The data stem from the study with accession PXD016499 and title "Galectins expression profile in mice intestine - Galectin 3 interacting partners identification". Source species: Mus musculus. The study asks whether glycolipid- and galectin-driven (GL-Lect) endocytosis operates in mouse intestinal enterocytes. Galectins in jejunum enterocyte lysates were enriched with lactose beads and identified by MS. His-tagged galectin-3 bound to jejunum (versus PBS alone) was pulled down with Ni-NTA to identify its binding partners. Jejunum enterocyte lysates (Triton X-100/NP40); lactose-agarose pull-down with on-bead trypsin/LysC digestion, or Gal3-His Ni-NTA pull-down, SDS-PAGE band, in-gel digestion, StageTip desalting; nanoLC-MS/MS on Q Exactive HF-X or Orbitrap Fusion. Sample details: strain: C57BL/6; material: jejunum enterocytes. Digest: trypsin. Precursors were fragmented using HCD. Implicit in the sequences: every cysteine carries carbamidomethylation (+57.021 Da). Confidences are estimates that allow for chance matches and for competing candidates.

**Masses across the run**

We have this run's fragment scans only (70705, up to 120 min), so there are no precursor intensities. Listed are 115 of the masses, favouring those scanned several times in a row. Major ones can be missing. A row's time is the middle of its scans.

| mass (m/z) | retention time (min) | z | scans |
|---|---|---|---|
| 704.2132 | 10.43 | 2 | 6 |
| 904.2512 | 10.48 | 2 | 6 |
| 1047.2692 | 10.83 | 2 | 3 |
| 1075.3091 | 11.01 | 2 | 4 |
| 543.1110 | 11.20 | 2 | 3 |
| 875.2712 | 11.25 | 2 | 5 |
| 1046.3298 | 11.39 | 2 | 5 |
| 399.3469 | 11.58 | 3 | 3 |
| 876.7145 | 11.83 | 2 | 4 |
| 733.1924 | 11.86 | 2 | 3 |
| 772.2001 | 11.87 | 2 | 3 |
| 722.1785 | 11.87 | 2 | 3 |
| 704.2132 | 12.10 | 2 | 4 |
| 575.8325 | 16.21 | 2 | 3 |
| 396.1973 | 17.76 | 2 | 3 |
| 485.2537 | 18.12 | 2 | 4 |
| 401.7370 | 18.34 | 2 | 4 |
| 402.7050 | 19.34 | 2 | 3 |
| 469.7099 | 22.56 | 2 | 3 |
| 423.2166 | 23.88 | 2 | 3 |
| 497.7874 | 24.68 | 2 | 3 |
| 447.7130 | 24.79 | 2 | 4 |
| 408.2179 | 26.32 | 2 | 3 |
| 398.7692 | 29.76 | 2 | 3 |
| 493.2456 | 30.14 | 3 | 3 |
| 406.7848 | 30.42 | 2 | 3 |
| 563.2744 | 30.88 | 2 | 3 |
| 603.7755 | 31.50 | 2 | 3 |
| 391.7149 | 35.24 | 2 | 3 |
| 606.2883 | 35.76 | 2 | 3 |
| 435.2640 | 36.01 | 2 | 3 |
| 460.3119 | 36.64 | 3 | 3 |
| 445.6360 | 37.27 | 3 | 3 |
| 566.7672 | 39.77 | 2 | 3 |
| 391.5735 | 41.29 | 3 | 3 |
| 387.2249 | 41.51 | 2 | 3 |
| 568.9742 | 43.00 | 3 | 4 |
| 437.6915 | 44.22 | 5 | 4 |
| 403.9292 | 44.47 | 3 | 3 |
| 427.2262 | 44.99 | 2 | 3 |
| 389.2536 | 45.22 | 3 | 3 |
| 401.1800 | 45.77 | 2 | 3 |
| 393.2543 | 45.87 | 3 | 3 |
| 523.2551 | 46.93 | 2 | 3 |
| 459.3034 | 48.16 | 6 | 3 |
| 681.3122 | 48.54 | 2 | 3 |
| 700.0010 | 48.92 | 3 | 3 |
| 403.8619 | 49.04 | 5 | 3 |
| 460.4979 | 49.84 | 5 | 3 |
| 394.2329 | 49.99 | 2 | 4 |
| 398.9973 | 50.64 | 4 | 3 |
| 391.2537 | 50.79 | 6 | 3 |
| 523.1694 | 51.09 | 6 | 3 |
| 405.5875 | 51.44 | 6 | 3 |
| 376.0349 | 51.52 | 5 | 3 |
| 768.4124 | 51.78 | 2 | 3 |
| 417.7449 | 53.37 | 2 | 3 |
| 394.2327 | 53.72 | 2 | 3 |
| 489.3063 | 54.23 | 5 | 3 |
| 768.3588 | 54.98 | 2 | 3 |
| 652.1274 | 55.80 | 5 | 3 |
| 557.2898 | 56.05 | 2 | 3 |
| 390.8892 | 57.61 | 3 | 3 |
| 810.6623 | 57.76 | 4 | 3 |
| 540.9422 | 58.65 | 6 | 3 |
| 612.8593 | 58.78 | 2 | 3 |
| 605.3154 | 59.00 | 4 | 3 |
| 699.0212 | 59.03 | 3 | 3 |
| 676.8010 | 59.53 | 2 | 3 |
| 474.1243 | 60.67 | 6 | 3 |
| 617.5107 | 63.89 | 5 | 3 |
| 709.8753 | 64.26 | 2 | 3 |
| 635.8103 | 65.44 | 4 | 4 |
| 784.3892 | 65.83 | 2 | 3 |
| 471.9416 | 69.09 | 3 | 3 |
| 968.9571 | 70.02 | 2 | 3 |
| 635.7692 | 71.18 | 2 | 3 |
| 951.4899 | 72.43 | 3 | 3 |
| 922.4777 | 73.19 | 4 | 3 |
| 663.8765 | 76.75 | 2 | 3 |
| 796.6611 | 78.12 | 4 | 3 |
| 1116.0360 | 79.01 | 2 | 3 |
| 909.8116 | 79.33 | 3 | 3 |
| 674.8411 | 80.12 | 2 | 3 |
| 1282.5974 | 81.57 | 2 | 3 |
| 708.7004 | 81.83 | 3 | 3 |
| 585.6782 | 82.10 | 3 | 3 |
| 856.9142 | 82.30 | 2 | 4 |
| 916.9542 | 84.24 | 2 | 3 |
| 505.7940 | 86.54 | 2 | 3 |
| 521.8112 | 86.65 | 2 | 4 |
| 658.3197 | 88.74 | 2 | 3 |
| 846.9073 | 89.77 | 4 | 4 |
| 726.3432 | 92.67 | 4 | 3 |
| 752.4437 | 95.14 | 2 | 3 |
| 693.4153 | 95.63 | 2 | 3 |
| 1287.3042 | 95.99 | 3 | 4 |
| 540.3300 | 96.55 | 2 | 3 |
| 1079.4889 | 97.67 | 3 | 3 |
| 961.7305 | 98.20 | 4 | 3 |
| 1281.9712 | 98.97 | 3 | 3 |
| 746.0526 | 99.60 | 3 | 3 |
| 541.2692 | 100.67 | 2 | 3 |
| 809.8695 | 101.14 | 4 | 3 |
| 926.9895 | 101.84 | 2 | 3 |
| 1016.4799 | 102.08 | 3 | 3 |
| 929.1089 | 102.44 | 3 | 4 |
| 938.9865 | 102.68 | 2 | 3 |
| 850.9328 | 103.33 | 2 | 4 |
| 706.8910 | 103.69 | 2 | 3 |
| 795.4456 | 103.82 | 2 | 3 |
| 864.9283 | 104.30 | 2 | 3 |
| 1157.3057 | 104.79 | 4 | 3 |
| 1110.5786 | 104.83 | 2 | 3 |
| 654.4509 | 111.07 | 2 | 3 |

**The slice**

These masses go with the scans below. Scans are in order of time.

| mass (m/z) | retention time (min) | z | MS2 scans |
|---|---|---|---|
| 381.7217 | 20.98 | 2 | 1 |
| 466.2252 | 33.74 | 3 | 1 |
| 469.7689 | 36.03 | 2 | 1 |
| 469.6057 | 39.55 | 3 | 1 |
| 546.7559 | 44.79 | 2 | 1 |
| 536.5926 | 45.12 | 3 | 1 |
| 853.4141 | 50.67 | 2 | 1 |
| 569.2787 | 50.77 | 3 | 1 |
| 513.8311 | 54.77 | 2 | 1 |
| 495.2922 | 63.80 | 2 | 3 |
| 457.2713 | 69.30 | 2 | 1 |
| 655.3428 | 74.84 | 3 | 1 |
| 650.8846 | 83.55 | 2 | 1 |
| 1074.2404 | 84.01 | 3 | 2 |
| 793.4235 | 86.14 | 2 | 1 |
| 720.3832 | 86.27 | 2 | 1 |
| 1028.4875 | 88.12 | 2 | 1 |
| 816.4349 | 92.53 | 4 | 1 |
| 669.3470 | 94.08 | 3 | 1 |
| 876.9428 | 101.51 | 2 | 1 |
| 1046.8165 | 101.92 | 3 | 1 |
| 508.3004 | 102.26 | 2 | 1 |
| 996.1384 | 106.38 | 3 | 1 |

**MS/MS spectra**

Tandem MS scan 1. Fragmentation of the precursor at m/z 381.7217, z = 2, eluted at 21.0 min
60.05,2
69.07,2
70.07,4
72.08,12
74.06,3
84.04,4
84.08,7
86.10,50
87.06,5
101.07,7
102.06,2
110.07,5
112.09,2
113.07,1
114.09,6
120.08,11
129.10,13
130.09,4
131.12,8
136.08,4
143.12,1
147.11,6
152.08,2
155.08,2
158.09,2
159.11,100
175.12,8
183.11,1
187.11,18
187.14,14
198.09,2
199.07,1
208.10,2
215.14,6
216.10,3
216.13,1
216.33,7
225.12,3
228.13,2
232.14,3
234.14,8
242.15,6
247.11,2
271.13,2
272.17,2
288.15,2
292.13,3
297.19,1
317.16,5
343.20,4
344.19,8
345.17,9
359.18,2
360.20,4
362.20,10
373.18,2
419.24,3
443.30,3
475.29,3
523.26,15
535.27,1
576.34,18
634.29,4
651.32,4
Suggested sequence: SVTIQSK [good]
Fragment annotation: a1 60.05 | immonium V 72.08 | immonium T 74.06 | immonium Q-NH3 84.04 | immonium K-NH3 84.08 | immonium L/I 86.10 | immonium Q 101.07 | y1-H2O 129.10 | y1-NH3 130.09 | y1 147.11 | a2 159.11 | b2 187.11 | int TI-CO 187.14 | int QS-H2O 198.09 | int TI 215.14 | int QS 216.10 | y2-H2O 216.13 | y2 234.14 | int IQ 242.15 | b3 288.15 | int TIQ 343.20 | y3-H2O 344.19 | y3-NH3 345.17 | y3 362.20 | y4 475.29 | y5 576.34

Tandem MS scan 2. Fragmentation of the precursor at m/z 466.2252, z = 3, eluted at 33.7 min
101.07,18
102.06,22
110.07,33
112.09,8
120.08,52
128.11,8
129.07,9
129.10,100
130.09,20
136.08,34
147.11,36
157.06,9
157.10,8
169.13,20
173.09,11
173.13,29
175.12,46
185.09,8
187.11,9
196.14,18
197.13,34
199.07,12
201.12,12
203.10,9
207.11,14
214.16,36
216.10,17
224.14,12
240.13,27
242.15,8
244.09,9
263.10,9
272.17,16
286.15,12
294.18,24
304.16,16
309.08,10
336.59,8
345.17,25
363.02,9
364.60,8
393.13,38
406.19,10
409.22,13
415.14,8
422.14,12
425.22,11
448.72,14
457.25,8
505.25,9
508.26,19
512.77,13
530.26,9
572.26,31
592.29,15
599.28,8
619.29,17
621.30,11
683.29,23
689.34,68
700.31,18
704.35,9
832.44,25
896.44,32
Suggested sequence: NEEKPVQM(+15.99)MFK [good]; or NEEKPVQMM(+15.99)FK [speculative]
The peaks do not settle the modification site.
Fragment annotation (best match): immonium Q 101.07 | immonium E 102.06 | immonium F 120.08 | y1-H2O 129.10 | y1-NH3 130.09 | y1 147.11 | a2 216.10 | b2 244.09 | y2 294.18 | y3 425.22 | y7^2 448.72 | y4-CH4SO 508.26 | y8^2 512.77 | y4 572.26 | y5-NH3 683.29 | y5 700.31 | y7-CH4SO 832.44 | y7 896.44

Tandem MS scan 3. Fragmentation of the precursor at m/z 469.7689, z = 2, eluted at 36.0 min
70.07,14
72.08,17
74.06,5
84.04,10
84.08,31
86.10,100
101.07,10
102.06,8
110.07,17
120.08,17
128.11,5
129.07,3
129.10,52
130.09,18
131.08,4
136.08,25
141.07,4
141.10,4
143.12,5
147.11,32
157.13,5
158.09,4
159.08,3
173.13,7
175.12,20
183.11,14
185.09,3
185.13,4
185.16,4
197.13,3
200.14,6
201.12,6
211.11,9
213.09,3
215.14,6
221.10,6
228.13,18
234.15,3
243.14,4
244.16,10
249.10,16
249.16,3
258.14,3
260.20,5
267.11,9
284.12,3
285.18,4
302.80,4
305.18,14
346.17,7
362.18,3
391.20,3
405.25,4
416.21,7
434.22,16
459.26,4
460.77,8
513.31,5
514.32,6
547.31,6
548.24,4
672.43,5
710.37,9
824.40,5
Suggested sequence: EHIEGLLK [firm]
Fragment annotation: immonium E-H2O 84.04 | immonium K-NH3 84.08 | immonium L/I 86.10 | a1 102.06 | immonium H 110.07 | y1-H2O 129.10 | y1-NH3 130.09 | y1 147.11 | b2-H2O 249.10 | y2 260.20 | b2 267.11 | b3-H2O 362.18 | y7^2 405.25 | p-H2O^2 460.77 | b5-H2O 548.24 | y6 672.43
Probable second peptide in the scan: LNYIEGTK/2 at m/z 469.25, with b2 228.13 | y3 305.18 | b3 391.20 | y4 434.22 | y5 547.31 | y6 710.37

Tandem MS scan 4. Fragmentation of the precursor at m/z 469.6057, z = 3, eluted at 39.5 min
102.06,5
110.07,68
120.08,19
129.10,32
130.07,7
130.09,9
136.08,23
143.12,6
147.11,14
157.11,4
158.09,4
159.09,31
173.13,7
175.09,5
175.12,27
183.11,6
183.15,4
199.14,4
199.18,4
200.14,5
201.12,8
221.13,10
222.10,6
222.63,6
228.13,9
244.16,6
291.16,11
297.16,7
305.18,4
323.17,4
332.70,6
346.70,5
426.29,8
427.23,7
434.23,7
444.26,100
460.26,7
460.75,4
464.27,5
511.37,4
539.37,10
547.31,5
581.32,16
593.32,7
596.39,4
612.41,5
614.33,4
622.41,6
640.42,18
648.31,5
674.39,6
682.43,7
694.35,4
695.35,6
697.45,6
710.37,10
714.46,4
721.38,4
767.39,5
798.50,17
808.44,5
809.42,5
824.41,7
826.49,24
Suggested sequence: RVGIITWHPTAR [firm]
Fragment annotation: immonium H 110.07 | b2-NH3^2 120.08 | y1-H2O 157.11 | y1-NH3 158.09 | immonium W 159.09 | y1 175.12 | y4^2 222.63 | y5^2 291.16 | y4-NH3 427.23 | y4 444.26 | a5 511.37 | b5 539.37 | y5 581.32 | b6-H2O 622.41 | b6 640.42 | y6 767.39 | a7 798.50 | b7 826.49

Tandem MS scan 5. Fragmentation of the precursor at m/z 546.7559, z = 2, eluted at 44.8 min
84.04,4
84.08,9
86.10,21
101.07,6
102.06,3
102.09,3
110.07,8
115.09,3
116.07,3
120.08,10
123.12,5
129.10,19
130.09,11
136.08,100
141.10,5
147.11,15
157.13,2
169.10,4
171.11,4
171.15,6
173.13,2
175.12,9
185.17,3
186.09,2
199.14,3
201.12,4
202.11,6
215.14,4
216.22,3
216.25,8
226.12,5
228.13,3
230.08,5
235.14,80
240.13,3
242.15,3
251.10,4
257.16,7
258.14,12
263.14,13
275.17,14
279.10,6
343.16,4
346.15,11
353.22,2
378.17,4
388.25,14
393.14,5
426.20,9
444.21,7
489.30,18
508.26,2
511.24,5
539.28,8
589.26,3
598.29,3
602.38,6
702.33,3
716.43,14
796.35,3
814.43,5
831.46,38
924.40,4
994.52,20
Suggested sequence: APQCQFWR [good]
Fragment annotation: immonium Q-NH3 84.04 | immonium Q 101.07 | immonium F 120.08 | a2 141.10 | b2 169.10 | y1 175.12 | y3 508.26 | y7^2 511.24 | y5 796.35 | y6 924.40
Probable second peptide in the scan: VYDNLTLQK/2 at m/z 547.30, with y1 147.11 | b2 263.14 | y2 275.17 | b3 378.17 | y3 388.25 | y4 489.30 | y5 602.38 | y6 716.43 | y7 831.46 | y8 994.52

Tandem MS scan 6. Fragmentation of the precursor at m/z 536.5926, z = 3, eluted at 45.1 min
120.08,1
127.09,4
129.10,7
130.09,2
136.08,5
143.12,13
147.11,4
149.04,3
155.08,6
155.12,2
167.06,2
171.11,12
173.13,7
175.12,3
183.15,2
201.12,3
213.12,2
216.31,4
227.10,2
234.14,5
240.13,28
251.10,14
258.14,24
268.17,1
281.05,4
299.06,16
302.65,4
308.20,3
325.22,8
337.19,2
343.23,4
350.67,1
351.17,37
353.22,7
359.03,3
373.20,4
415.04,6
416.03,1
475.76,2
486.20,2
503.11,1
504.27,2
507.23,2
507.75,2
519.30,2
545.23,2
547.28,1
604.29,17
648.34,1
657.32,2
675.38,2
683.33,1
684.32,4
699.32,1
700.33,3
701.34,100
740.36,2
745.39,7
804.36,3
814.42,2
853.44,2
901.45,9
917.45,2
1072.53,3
Suggested sequence: DYEKPETPECVLK [fair]
Fragment annotation: y1-H2O 129.10 | y1-NH3 130.09 | immonium Y 136.08 | y1 147.11 | a2 251.10 | y6^2 373.20 | y4 519.30 | b9^2 545.23 | y5 648.34 | y6 745.39 | y9 1072.53

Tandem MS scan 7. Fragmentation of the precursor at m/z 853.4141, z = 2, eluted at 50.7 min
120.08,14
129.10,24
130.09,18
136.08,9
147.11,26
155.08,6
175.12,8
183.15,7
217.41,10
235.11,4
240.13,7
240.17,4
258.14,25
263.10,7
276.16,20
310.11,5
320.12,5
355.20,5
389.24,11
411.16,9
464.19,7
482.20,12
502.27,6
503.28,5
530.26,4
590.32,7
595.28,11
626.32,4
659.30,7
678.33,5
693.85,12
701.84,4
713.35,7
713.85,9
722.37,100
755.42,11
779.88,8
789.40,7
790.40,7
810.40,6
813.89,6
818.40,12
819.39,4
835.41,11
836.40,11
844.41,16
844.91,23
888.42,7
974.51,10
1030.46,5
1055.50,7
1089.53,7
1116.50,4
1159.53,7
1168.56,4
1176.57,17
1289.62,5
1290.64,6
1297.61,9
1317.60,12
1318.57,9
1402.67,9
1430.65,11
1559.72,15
Suggested sequence: FDGPISDRPMSNLEK [firm]
Fragment annotation: immonium F 120.08 | y1-H2O 129.10 | y1-NH3 130.09 | y1 147.11 | int GP 155.08 | a2 235.11 | y2-H2O 258.14 | b2 263.10 | y2 276.16 | b3 320.12 | int GPIS 355.20 | y3 389.24 | a5 502.27 | y4 503.28 | b5 530.26 | y5 590.32 | b12^2 659.30 | y12^2 693.85 | y13-H2O^2 713.35 | y13-NH3^2 713.85 | y13^2 722.37 | y14^2 779.88 | y7 818.40 | p-H2O^2 844.41 | p-NH3^2 844.91 | b8 888.42 | y8 974.51 | y9 1089.53 | b10 1116.50 | y10-NH3 1159.53 | y10 1176.57 | b12 1317.60 | b13 1430.65 | b14 1559.72

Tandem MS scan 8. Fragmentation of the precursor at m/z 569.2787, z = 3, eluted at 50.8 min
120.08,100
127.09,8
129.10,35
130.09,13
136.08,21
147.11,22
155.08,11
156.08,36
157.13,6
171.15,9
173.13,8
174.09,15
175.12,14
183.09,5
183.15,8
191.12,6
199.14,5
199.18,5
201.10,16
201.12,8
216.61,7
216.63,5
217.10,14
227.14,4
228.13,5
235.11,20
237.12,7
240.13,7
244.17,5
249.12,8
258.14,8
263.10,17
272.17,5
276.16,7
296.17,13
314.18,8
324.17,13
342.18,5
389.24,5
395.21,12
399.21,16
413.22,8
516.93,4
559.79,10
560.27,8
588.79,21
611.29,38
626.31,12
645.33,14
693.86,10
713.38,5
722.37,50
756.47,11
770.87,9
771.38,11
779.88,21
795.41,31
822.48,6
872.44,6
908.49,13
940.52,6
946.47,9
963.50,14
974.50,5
The same neutral mass as scan 7, in a different charge state and at about the same time. Recurring here: scan 7's b2, y1, y2, y3, y8, y12^2, y13^2 and y14^2.
Suggested sequence: FDGPISDRPMSNLEK [firm]
Fragment annotation: immonium F 120.08 | y1-H2O 129.10 | y1-NH3 130.09 | y1 147.11 | a2 235.11 | y2-H2O 258.14 | b2 263.10 | y2 276.16 | y3 389.24 | y10^2 588.79 | y11^2 645.33 | y12^2 693.86 | y13^2 722.37 | y14-H2O^2 770.87 | y14-NH3^2 771.38 | y14^2 779.88 | y8 974.50

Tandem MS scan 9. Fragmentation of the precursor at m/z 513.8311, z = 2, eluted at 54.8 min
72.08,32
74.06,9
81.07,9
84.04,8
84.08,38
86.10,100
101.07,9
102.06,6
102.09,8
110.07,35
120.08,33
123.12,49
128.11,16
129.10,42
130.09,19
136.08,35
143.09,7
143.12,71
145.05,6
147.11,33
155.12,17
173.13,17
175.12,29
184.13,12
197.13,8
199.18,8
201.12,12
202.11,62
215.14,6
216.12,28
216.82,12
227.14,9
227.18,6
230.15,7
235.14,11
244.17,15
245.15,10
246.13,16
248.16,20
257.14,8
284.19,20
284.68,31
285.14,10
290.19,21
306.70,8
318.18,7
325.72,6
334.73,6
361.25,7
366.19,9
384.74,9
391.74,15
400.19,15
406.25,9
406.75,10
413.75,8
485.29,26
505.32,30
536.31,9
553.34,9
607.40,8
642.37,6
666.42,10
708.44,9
Suggested sequence: (+26.02)-KGDLLILTK [tentative]
Fragment annotation: immonium T 74.06 | immonium K-NH3 84.08 | immonium L/I 86.10 | y1-H2O 129.10 | y1-NH3 130.09 | y1 147.11 | b1 155.12 | y2-H2O 230.15 | y2 248.16 | y3 361.25 | p-NH3^2 505.32 | b5-NH3 536.31 | b5 553.34 | b6 666.42

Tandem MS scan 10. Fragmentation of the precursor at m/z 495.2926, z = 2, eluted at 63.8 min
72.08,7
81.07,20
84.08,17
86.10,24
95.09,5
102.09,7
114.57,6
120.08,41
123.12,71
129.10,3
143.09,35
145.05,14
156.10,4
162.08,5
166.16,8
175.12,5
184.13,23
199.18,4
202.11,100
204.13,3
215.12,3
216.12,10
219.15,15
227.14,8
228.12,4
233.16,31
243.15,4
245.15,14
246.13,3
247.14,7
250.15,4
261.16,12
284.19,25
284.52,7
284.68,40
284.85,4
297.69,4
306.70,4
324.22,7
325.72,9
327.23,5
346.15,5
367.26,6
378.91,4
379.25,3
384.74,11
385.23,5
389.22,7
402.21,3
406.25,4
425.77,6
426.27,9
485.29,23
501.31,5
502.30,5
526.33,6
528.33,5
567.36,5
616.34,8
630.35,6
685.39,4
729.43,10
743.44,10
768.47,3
Suggested sequence: FLINLGQGK [firm]
Fragment annotation: immonium K-NH3 84.08 | immonium L/I 86.10 | immonium F 120.08 | y1-H2O 129.10 | y2 204.13 | a2 233.16 | b2-H2O 243.15 | b2 261.16 | y4 389.22 | y5 502.30 | y6 616.34 | y7 729.43

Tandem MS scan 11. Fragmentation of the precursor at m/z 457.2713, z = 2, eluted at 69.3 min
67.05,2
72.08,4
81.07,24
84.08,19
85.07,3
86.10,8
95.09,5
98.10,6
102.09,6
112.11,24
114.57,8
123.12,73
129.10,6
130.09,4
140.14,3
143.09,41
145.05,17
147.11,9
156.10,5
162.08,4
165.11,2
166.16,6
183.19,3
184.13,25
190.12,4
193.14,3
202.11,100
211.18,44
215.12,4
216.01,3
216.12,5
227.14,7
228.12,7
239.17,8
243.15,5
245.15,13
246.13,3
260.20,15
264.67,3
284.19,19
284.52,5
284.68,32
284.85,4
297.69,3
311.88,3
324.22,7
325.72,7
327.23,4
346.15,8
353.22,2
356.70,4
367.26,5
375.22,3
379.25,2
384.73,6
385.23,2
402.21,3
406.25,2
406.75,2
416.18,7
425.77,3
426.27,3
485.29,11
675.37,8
Suggested sequence: (+26.02)-VINSVDIK [fair]
Fragment annotation: immonium V 72.08 | immonium K-NH3 84.08 | immonium L/I 86.10 | a1 98.10 | y1-H2O 129.10 | y1-NH3 130.09 | y1 147.11 | a2 211.18 | b2 239.17 | y2 260.20 | b3 353.22 | y3 375.22 | y6 675.37

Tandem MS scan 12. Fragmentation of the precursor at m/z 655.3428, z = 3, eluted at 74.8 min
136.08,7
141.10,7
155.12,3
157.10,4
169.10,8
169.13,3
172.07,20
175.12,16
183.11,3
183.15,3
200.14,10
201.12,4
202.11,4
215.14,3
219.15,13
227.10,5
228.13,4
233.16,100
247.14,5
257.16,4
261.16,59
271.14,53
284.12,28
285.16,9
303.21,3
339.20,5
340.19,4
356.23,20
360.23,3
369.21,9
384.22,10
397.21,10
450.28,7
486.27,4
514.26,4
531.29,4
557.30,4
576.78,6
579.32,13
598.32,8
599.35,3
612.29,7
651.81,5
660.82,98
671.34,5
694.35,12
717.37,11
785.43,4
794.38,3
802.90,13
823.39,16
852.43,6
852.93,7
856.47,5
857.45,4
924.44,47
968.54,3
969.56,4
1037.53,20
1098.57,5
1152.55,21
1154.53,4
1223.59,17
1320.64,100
Suggested sequence: LFVGNLPADITEDEFKR [firm]
Fragment annotation: int PA-CO 141.10 | int VG 157.10 | int PA 169.10 | int GN 172.07 | y1 175.12 | int NL-CO 200.14 | int IT 215.14 | int FV-CO 219.15 | int NL 228.13 | a2 233.16 | int FV 247.14 | b2 261.16 | int VGN 271.14 | int PAD 284.12 | int GNL 285.16 | y2 303.21 | b3 360.23 | int VGNL 384.22 | int LPAD 397.21 | y3 450.28 | b5-NH3 514.26 | b5 531.29 | y9^2 576.78 | y4 579.32 | y10^2 612.29 | y11^2 660.82 | y5 694.35 | y12^2 717.37 | y14-NH3^2 794.38 | y14^2 802.90 | y6 823.39 | y15^2 852.43 | y15^2 13C 852.93 | y7 924.44 | y8 1037.53 | y9 1152.55 | y10 1223.59 | y11 1320.64

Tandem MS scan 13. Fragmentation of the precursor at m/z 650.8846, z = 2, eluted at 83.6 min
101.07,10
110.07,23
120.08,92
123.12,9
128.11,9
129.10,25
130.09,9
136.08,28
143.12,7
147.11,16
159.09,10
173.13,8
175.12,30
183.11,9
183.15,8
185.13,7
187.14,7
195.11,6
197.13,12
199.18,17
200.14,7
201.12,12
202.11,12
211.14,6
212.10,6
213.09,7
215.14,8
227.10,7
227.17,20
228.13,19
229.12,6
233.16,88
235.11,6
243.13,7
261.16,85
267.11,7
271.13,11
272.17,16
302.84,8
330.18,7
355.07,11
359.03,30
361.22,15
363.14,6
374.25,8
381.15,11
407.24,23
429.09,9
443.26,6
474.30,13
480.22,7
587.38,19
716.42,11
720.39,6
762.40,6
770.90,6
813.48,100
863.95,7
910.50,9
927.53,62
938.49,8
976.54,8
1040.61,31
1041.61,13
Suggested sequence: FLINPELIVSR [firm]
Fragment annotation: immonium F 120.08 | y1 175.12 | int LI-CO 199.18 | int IN-CO 200.14 | int NP 212.10 | int EL-CO 215.14 | int PE 227.10 | int LI 227.17 | int IN 228.13 | a2 233.16 | int EL 243.13 | b2 261.16 | y3 361.22 | b3 374.25 | y7^2 407.24 | y4 474.30 | y5 587.38 | y6 716.42 | y7 813.48 | y8-NH3 910.50 | y8 927.53 | y9 1040.61

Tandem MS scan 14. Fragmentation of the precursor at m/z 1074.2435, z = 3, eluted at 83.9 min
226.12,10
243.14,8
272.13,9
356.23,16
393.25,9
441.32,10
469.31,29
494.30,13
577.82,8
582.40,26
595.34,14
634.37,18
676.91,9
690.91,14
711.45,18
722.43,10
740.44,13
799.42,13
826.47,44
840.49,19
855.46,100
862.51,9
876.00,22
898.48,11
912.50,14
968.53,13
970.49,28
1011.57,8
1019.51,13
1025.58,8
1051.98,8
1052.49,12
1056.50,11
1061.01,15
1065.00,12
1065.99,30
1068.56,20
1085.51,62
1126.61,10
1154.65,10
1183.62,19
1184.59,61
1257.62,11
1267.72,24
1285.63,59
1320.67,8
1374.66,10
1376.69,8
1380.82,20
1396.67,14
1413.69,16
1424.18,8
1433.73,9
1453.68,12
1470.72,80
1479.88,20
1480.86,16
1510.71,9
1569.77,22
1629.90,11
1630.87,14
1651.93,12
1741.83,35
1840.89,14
Suggested sequence: KNIILEEGKEILVGDVGQTVDDPYTTFVK [good]
Fragment annotation: b2-NH3 226.12 | b2 243.14 | int VGD 272.13 | b3 356.23 | y3 393.25 | a4 441.32 | b4 469.31 | y4 494.30 | b10^2 577.82 | b5 582.40 | y5 595.34 | b11^2 634.37 | b12^2 690.91 | b6 711.45 | b13^2 740.44 | b15^2 826.47 | b7 840.49 | y7 855.46 | b16^2 876.00 | b18^2 968.53 | y8 970.49 | p-NH3^3 1068.56 | y9 1085.51 | b10 1154.65 | b22^2 1183.62 | y10 1184.59 | b11 1267.72 | y11 1285.63 | y25^2 1376.69 | b12 1380.82 | y12-NH3 1396.67 | y12 1413.69 | y13-NH3 1453.68 | y13 1470.72 | b13 1479.88 | y14 1569.77 | b15 1651.93 | y16 1741.83 | y17 1840.89

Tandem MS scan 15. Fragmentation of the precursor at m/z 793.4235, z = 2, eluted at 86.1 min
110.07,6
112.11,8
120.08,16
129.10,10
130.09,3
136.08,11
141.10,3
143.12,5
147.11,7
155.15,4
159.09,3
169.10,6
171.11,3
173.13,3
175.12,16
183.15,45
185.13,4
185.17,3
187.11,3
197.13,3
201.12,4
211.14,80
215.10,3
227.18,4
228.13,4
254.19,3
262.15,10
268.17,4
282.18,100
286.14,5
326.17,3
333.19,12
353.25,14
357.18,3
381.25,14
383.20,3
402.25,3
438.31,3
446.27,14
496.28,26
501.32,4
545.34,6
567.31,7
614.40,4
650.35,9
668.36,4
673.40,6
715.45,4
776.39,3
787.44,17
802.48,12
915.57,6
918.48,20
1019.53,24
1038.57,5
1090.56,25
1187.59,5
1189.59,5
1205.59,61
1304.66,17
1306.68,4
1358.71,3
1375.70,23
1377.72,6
Suggested sequence: (+26.02)-LAAVDATMNQVLASR [good]
Fragment annotation: a1 112.11 | int AV-CO 143.12 | int AV 171.11 | y1 175.12 | a2 183.15 | int LA 185.13 | int VD-CO 187.11 | b2 211.14 | int VD 215.10 | int QV 228.13 | a3 254.19 | y2 262.15 | b3 282.18 | int AVD 286.14 | y3 333.19 | a4 353.25 | int AAVD 357.18 | b4 381.25 | y4 446.27 | b5 496.28 | y5 545.34 | b6 567.31 | b7-H2O 650.35 | b7 668.36 | y6 673.40 | y7 787.44 | y8 918.48 | y9 1019.53 | y10 1090.56 | y11-H2O 1187.59 | y11 1205.59 | y12 1304.66 | b13-H2O 1306.68 | y13 1375.70

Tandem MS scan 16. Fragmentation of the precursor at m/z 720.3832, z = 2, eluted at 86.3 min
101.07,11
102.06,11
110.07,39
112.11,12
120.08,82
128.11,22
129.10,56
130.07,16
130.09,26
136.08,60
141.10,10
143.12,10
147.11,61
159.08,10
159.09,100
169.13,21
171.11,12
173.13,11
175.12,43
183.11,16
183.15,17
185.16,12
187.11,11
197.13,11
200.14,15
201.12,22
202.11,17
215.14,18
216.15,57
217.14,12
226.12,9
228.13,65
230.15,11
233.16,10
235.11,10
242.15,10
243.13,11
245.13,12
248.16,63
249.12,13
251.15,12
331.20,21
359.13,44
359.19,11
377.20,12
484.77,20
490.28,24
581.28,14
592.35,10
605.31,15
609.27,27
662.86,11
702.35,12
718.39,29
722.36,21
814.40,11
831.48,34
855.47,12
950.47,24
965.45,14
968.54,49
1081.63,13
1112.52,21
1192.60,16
Suggested sequence: DGWLHLLDIETK [firm]
Fragment annotation: immonium E 102.06 | immonium H 110.07 | y1-H2O 129.10 | y1-NH3 130.09 | y1 147.11 | immonium W 159.09 | int IE-CO 215.14 | y2-H2O 230.15 | int IE 243.13 | y2 248.16 | int LH 251.15 | b3 359.13 | y3 377.20 | y8^2 484.77 | y4 490.28 | a5 581.28 | y5 605.31 | b5 609.27 | y11^2 662.86 | y6 718.39 | b6 722.36 | y7 831.48 | b8 950.47 | y8 968.54 | y9 1081.63 | b10 1192.60

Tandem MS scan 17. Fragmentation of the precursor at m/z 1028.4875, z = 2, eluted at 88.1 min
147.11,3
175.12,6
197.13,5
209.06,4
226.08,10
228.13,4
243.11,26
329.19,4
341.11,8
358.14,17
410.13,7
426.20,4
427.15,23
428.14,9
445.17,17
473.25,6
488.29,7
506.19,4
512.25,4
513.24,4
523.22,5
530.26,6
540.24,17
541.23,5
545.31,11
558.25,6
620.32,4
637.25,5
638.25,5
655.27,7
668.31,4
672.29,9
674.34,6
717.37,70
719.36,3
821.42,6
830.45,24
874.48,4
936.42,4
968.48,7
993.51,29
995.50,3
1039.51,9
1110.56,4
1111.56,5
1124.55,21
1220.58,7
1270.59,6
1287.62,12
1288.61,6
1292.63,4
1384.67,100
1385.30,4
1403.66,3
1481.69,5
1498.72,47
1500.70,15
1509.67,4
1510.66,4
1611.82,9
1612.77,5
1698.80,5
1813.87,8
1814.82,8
Suggested sequence: NQDSINPYMYLPFGSGPR [firm]
Fragment annotation: y1 175.12 | b2-NH3 226.08 | int IN 228.13 | b2 243.11 | y3 329.19 | b3-NH3 341.11 | b3 358.14 | b4-H2O 427.15 | b4-NH3 428.14 | b4 445.17 | y5 473.25 | a5 530.26 | b5-H2O 540.24 | b5-NH3 541.23 | b5 558.25 | y6 620.32 | b6-NH3 655.27 | int PYMYL 668.31 | b6 672.29 | y7 717.37 | y8 830.45 | y9 993.51 | y10 1124.55 | y11-NH3 1270.59 | y11 1287.62 | y12 1384.67 | y13-NH3 1481.69 | y13 1498.72 | y14 1611.82 | y16 1813.87

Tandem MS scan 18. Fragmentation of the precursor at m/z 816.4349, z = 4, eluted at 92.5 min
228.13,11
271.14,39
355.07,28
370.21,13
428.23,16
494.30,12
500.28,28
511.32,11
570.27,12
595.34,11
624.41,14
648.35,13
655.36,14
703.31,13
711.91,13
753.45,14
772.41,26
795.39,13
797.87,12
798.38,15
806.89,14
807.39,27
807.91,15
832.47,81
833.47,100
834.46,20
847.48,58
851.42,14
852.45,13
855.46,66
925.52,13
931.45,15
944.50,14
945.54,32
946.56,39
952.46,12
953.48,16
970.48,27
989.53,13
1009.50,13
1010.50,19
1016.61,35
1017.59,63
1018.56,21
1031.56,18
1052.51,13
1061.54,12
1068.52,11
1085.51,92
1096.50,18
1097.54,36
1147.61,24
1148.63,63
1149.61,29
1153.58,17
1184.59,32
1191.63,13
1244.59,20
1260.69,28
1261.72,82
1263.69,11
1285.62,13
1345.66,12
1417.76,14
Suggested sequence: (+42.01)-KNIILEEGKEILVGDVGQTVDDPYTTFVK [speculative]
Fragment annotation: y7^2 428.23 | y4 494.30 | b4 511.32 | y5 595.34 | b5 624.41 | b11^2 655.36 | b12^2 711.91 | b6 753.45 | b15^2 847.48 | y7 855.46 | b17^2 925.52 | y8-H2O 952.46 | y8-NH3 953.48 | y8 970.48 | b18^2 989.53 | y28^3 1031.56 | y9 1085.51 | y21-H2O^2 1153.58 | y10 1184.59 | y11 1285.62

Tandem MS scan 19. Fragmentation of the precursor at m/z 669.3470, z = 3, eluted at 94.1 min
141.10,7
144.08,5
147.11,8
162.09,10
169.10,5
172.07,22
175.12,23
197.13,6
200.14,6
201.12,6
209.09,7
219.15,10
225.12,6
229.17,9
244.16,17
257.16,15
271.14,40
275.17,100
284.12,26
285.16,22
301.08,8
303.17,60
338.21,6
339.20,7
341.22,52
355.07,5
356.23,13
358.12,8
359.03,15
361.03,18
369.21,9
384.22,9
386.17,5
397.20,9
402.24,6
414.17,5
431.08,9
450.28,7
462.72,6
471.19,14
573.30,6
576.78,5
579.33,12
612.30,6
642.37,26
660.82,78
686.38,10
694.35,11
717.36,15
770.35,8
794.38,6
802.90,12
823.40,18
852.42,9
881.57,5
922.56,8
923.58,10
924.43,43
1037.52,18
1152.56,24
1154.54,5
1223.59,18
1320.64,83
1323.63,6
Compared with scan 12, the neutral mass is about 42.01 Da heavier. The peaks in common include scan 12's y9^2, y10, y10^2, y11, y11^2, y12^2, y14^2 and y15^2. Shifted by that mass: that scan's b2 to 303.17, b3 to 402.24, b5 to 573.30.
Suggested sequence: (+42.01)-LFVGNLPADITEDEFKR [good]
Fragment annotation: int PA-CO 141.10 | int PA 169.10 | int GN 172.07 | y1 175.12 | int VGN 271.14 | a2 275.17 | int PAD 284.12 | b2-H2O 285.16 | b2 303.17 | b3-H2O 384.22 | int LPAD 397.20 | b3 402.24 | y3 450.28 | y7^2 462.72 | b5 573.30 | y9^2 576.78 | y4 579.33 | y10^2 612.30 | y11^2 660.82 | b6 686.38 | y5 694.35 | y12^2 717.36 | y14-NH3^2 794.38 | y14^2 802.90 | y6 823.40 | y15^2 852.42 | y7 924.43 | y8 1037.52 | y9 1152.56 | y10 1223.59 | y11 1320.64

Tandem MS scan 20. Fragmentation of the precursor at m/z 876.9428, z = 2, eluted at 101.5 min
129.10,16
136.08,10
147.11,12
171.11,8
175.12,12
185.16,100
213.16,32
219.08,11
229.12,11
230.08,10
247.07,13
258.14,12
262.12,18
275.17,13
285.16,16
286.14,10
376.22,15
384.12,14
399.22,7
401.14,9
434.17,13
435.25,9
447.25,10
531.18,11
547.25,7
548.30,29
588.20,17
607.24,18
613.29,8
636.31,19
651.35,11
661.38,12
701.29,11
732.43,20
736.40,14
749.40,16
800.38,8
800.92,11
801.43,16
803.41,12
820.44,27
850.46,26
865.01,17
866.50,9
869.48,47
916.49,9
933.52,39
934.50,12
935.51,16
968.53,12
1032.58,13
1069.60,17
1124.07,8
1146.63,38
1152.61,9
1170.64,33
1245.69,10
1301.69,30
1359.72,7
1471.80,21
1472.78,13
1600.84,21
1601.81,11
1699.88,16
Suggested sequence: DMFNVNVLALSICTR [firm]
Fragment annotation: y1 175.12 | a2 219.08 | b2 247.07 | b5 607.24 | y5 636.31 | y6 749.40 | y7-NH3 803.41 | y7 820.44 | y8-NH3 916.49 | y8 933.52 | y9 1032.58 | y10 1146.63 | y11 1245.69 | y12 1359.72

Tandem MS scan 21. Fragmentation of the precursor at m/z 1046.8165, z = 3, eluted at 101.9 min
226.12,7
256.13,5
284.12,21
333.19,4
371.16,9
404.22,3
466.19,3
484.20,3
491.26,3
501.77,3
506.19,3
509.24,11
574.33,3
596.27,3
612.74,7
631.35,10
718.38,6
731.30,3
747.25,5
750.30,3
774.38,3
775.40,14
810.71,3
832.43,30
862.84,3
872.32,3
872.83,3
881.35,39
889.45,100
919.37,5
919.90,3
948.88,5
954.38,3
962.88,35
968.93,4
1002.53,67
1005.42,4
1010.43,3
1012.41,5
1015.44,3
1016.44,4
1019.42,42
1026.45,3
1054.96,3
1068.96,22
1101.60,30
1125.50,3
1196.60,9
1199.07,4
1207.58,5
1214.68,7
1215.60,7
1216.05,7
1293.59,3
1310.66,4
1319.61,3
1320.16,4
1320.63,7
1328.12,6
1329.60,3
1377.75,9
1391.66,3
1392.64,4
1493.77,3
Suggested sequence: AS(+79.97)PGEPQPPAPDTSSFDYLVIGGGSGGLASAR [speculative]
Fragment annotation: int PQ 226.12 | int PGE 284.12 | y3 333.19 | y4 404.22 | int PQPPA 491.26 | y12^2 501.77 | int PGEPQ 509.24 | y6 574.33 | y7 631.35 | y8 718.38 | y9 775.40 | y10 832.43 | y11 889.45 | y12 1002.53 | b10 1012.41 | y13 1101.60 | y25^2 1196.60 | y14 1214.68 | y15 1377.75

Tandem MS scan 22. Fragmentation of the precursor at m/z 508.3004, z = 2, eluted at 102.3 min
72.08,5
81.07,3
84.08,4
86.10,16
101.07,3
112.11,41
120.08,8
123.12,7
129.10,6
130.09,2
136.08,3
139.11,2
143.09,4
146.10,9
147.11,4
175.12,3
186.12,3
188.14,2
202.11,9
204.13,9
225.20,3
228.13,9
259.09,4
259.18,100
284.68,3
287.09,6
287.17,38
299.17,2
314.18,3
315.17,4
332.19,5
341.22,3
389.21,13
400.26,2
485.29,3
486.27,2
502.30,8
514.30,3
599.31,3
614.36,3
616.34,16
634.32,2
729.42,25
Against scan 10, this peptide measures about 26.02 Da heavier. Shared peaks include scan 10's y2, y4, y5, y6 and y7. Moved by the same mass: scan 10's b2 to 287.17.
Suggested sequence: (+26.02)-FLINLGQGK [good]
Fragment annotation: immonium K-NH3 84.08 | immonium L/I 86.10 | immonium Q 101.07 | immonium F 120.08 | y1-H2O 129.10 | y1-NH3 130.09 | a1 146.10 | y1 147.11 | y2-H2O 186.12 | y2 204.13 | int IN 228.13 | a2 259.18 | b2 287.17 | int LGQ 299.17 | y3-H2O 314.18 | y3-NH3 315.17 | y3 332.19 | int LIN 341.22 | y4 389.21 | b3 400.26 | y5 502.30 | b4 514.30 | y6-NH3 599.31 | y6 616.34 | y7 729.42

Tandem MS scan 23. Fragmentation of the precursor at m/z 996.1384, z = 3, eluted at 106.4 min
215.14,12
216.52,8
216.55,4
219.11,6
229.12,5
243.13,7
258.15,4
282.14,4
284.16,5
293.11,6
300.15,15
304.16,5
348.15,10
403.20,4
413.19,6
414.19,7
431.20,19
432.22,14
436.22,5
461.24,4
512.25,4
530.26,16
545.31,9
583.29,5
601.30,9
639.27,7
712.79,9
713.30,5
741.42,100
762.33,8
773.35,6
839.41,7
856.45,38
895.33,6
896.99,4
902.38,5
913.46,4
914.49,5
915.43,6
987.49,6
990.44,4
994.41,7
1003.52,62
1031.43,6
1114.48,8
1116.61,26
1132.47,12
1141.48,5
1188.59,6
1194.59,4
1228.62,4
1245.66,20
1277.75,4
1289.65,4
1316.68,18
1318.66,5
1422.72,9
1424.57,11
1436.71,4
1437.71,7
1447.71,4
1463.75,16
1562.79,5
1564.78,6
Suggested sequence: (+42.01)-TVGMVAGDEETYEVFAELFDPVIQER [fair]
Fragment annotation: a2 215.14 | int FA 219.11 | int EV 229.12 | b2 243.13 | b3-H2O 282.14 | int YE 293.11 | b3 300.15 | y2 304.16 | int FAE 348.15 | a4 403.20 | b4-H2O 413.19 | b4 431.20 | y3 432.22 | int FAEL 461.24 | b5-H2O 512.25 | b5 530.26 | y4 545.31 | b6-H2O 583.29 | b6 601.30 | y6 741.42 | b8 773.35 | y7-NH3 839.41 | y7 856.45 | b9 902.38 | y24^3 915.43 | y8 1003.52 | b10 1031.43 | b11-H2O 1114.48 | y9 1116.61 | b11 1132.47 | y10-NH3 1228.62 | y10 1245.66 | y11 1316.68 | b13 1424.57 | y12 1463.75

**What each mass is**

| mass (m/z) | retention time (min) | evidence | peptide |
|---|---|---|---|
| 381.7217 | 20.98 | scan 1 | SVTIQSK |
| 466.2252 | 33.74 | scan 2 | NEEKPVQM(+15.99)MFK (site uncertain) |
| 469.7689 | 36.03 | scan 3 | EHIEGLLK |
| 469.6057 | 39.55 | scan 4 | RVGIITWHPTAR |
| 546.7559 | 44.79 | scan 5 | APQCQFWR |
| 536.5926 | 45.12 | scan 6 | DYEKPETPECVLK (uncertain) |
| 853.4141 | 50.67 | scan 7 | FDGPISDRPMSNLEK |
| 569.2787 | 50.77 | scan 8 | FDGPISDRPMSNLEK |
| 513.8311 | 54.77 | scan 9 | (+26.02)-KGDLLILTK (uncertain) |
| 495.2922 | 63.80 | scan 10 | FLINLGQGK |
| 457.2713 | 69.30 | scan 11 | (+26.02)-VINSVDIK (uncertain) |
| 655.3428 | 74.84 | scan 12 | LFVGNLPADITEDEFKR |
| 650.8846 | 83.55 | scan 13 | FLINPELIVSR |
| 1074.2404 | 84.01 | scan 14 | KNIILEEGKEILVGDVGQTVDDPYTTFVK |
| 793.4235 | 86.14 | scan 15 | (+26.02)-LAAVDATMNQVLASR |
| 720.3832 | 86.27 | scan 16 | DGWLHLLDIETK |
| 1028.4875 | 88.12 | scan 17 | NQDSINPYMYLPFGSGPR |
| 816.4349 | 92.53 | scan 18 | (+42.01)-KNIILEEGKEILVGDVGQTVDDPYTTFVK (only a guess) |
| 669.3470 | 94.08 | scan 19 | (+42.01)-LFVGNLPADITEDEFKR |
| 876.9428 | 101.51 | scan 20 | DMFNVNVLALSICTR |
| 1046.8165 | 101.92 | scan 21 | AS(+79.97)PGEPQPPAPDTSSFDYLVIGGGSGGLASAR (only a guess) |
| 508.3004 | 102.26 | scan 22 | (+26.02)-FLINLGQGK |
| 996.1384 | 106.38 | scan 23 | (+42.01)-TVGMVAGDEETYEVFAELFDPVIQER (uncertain) |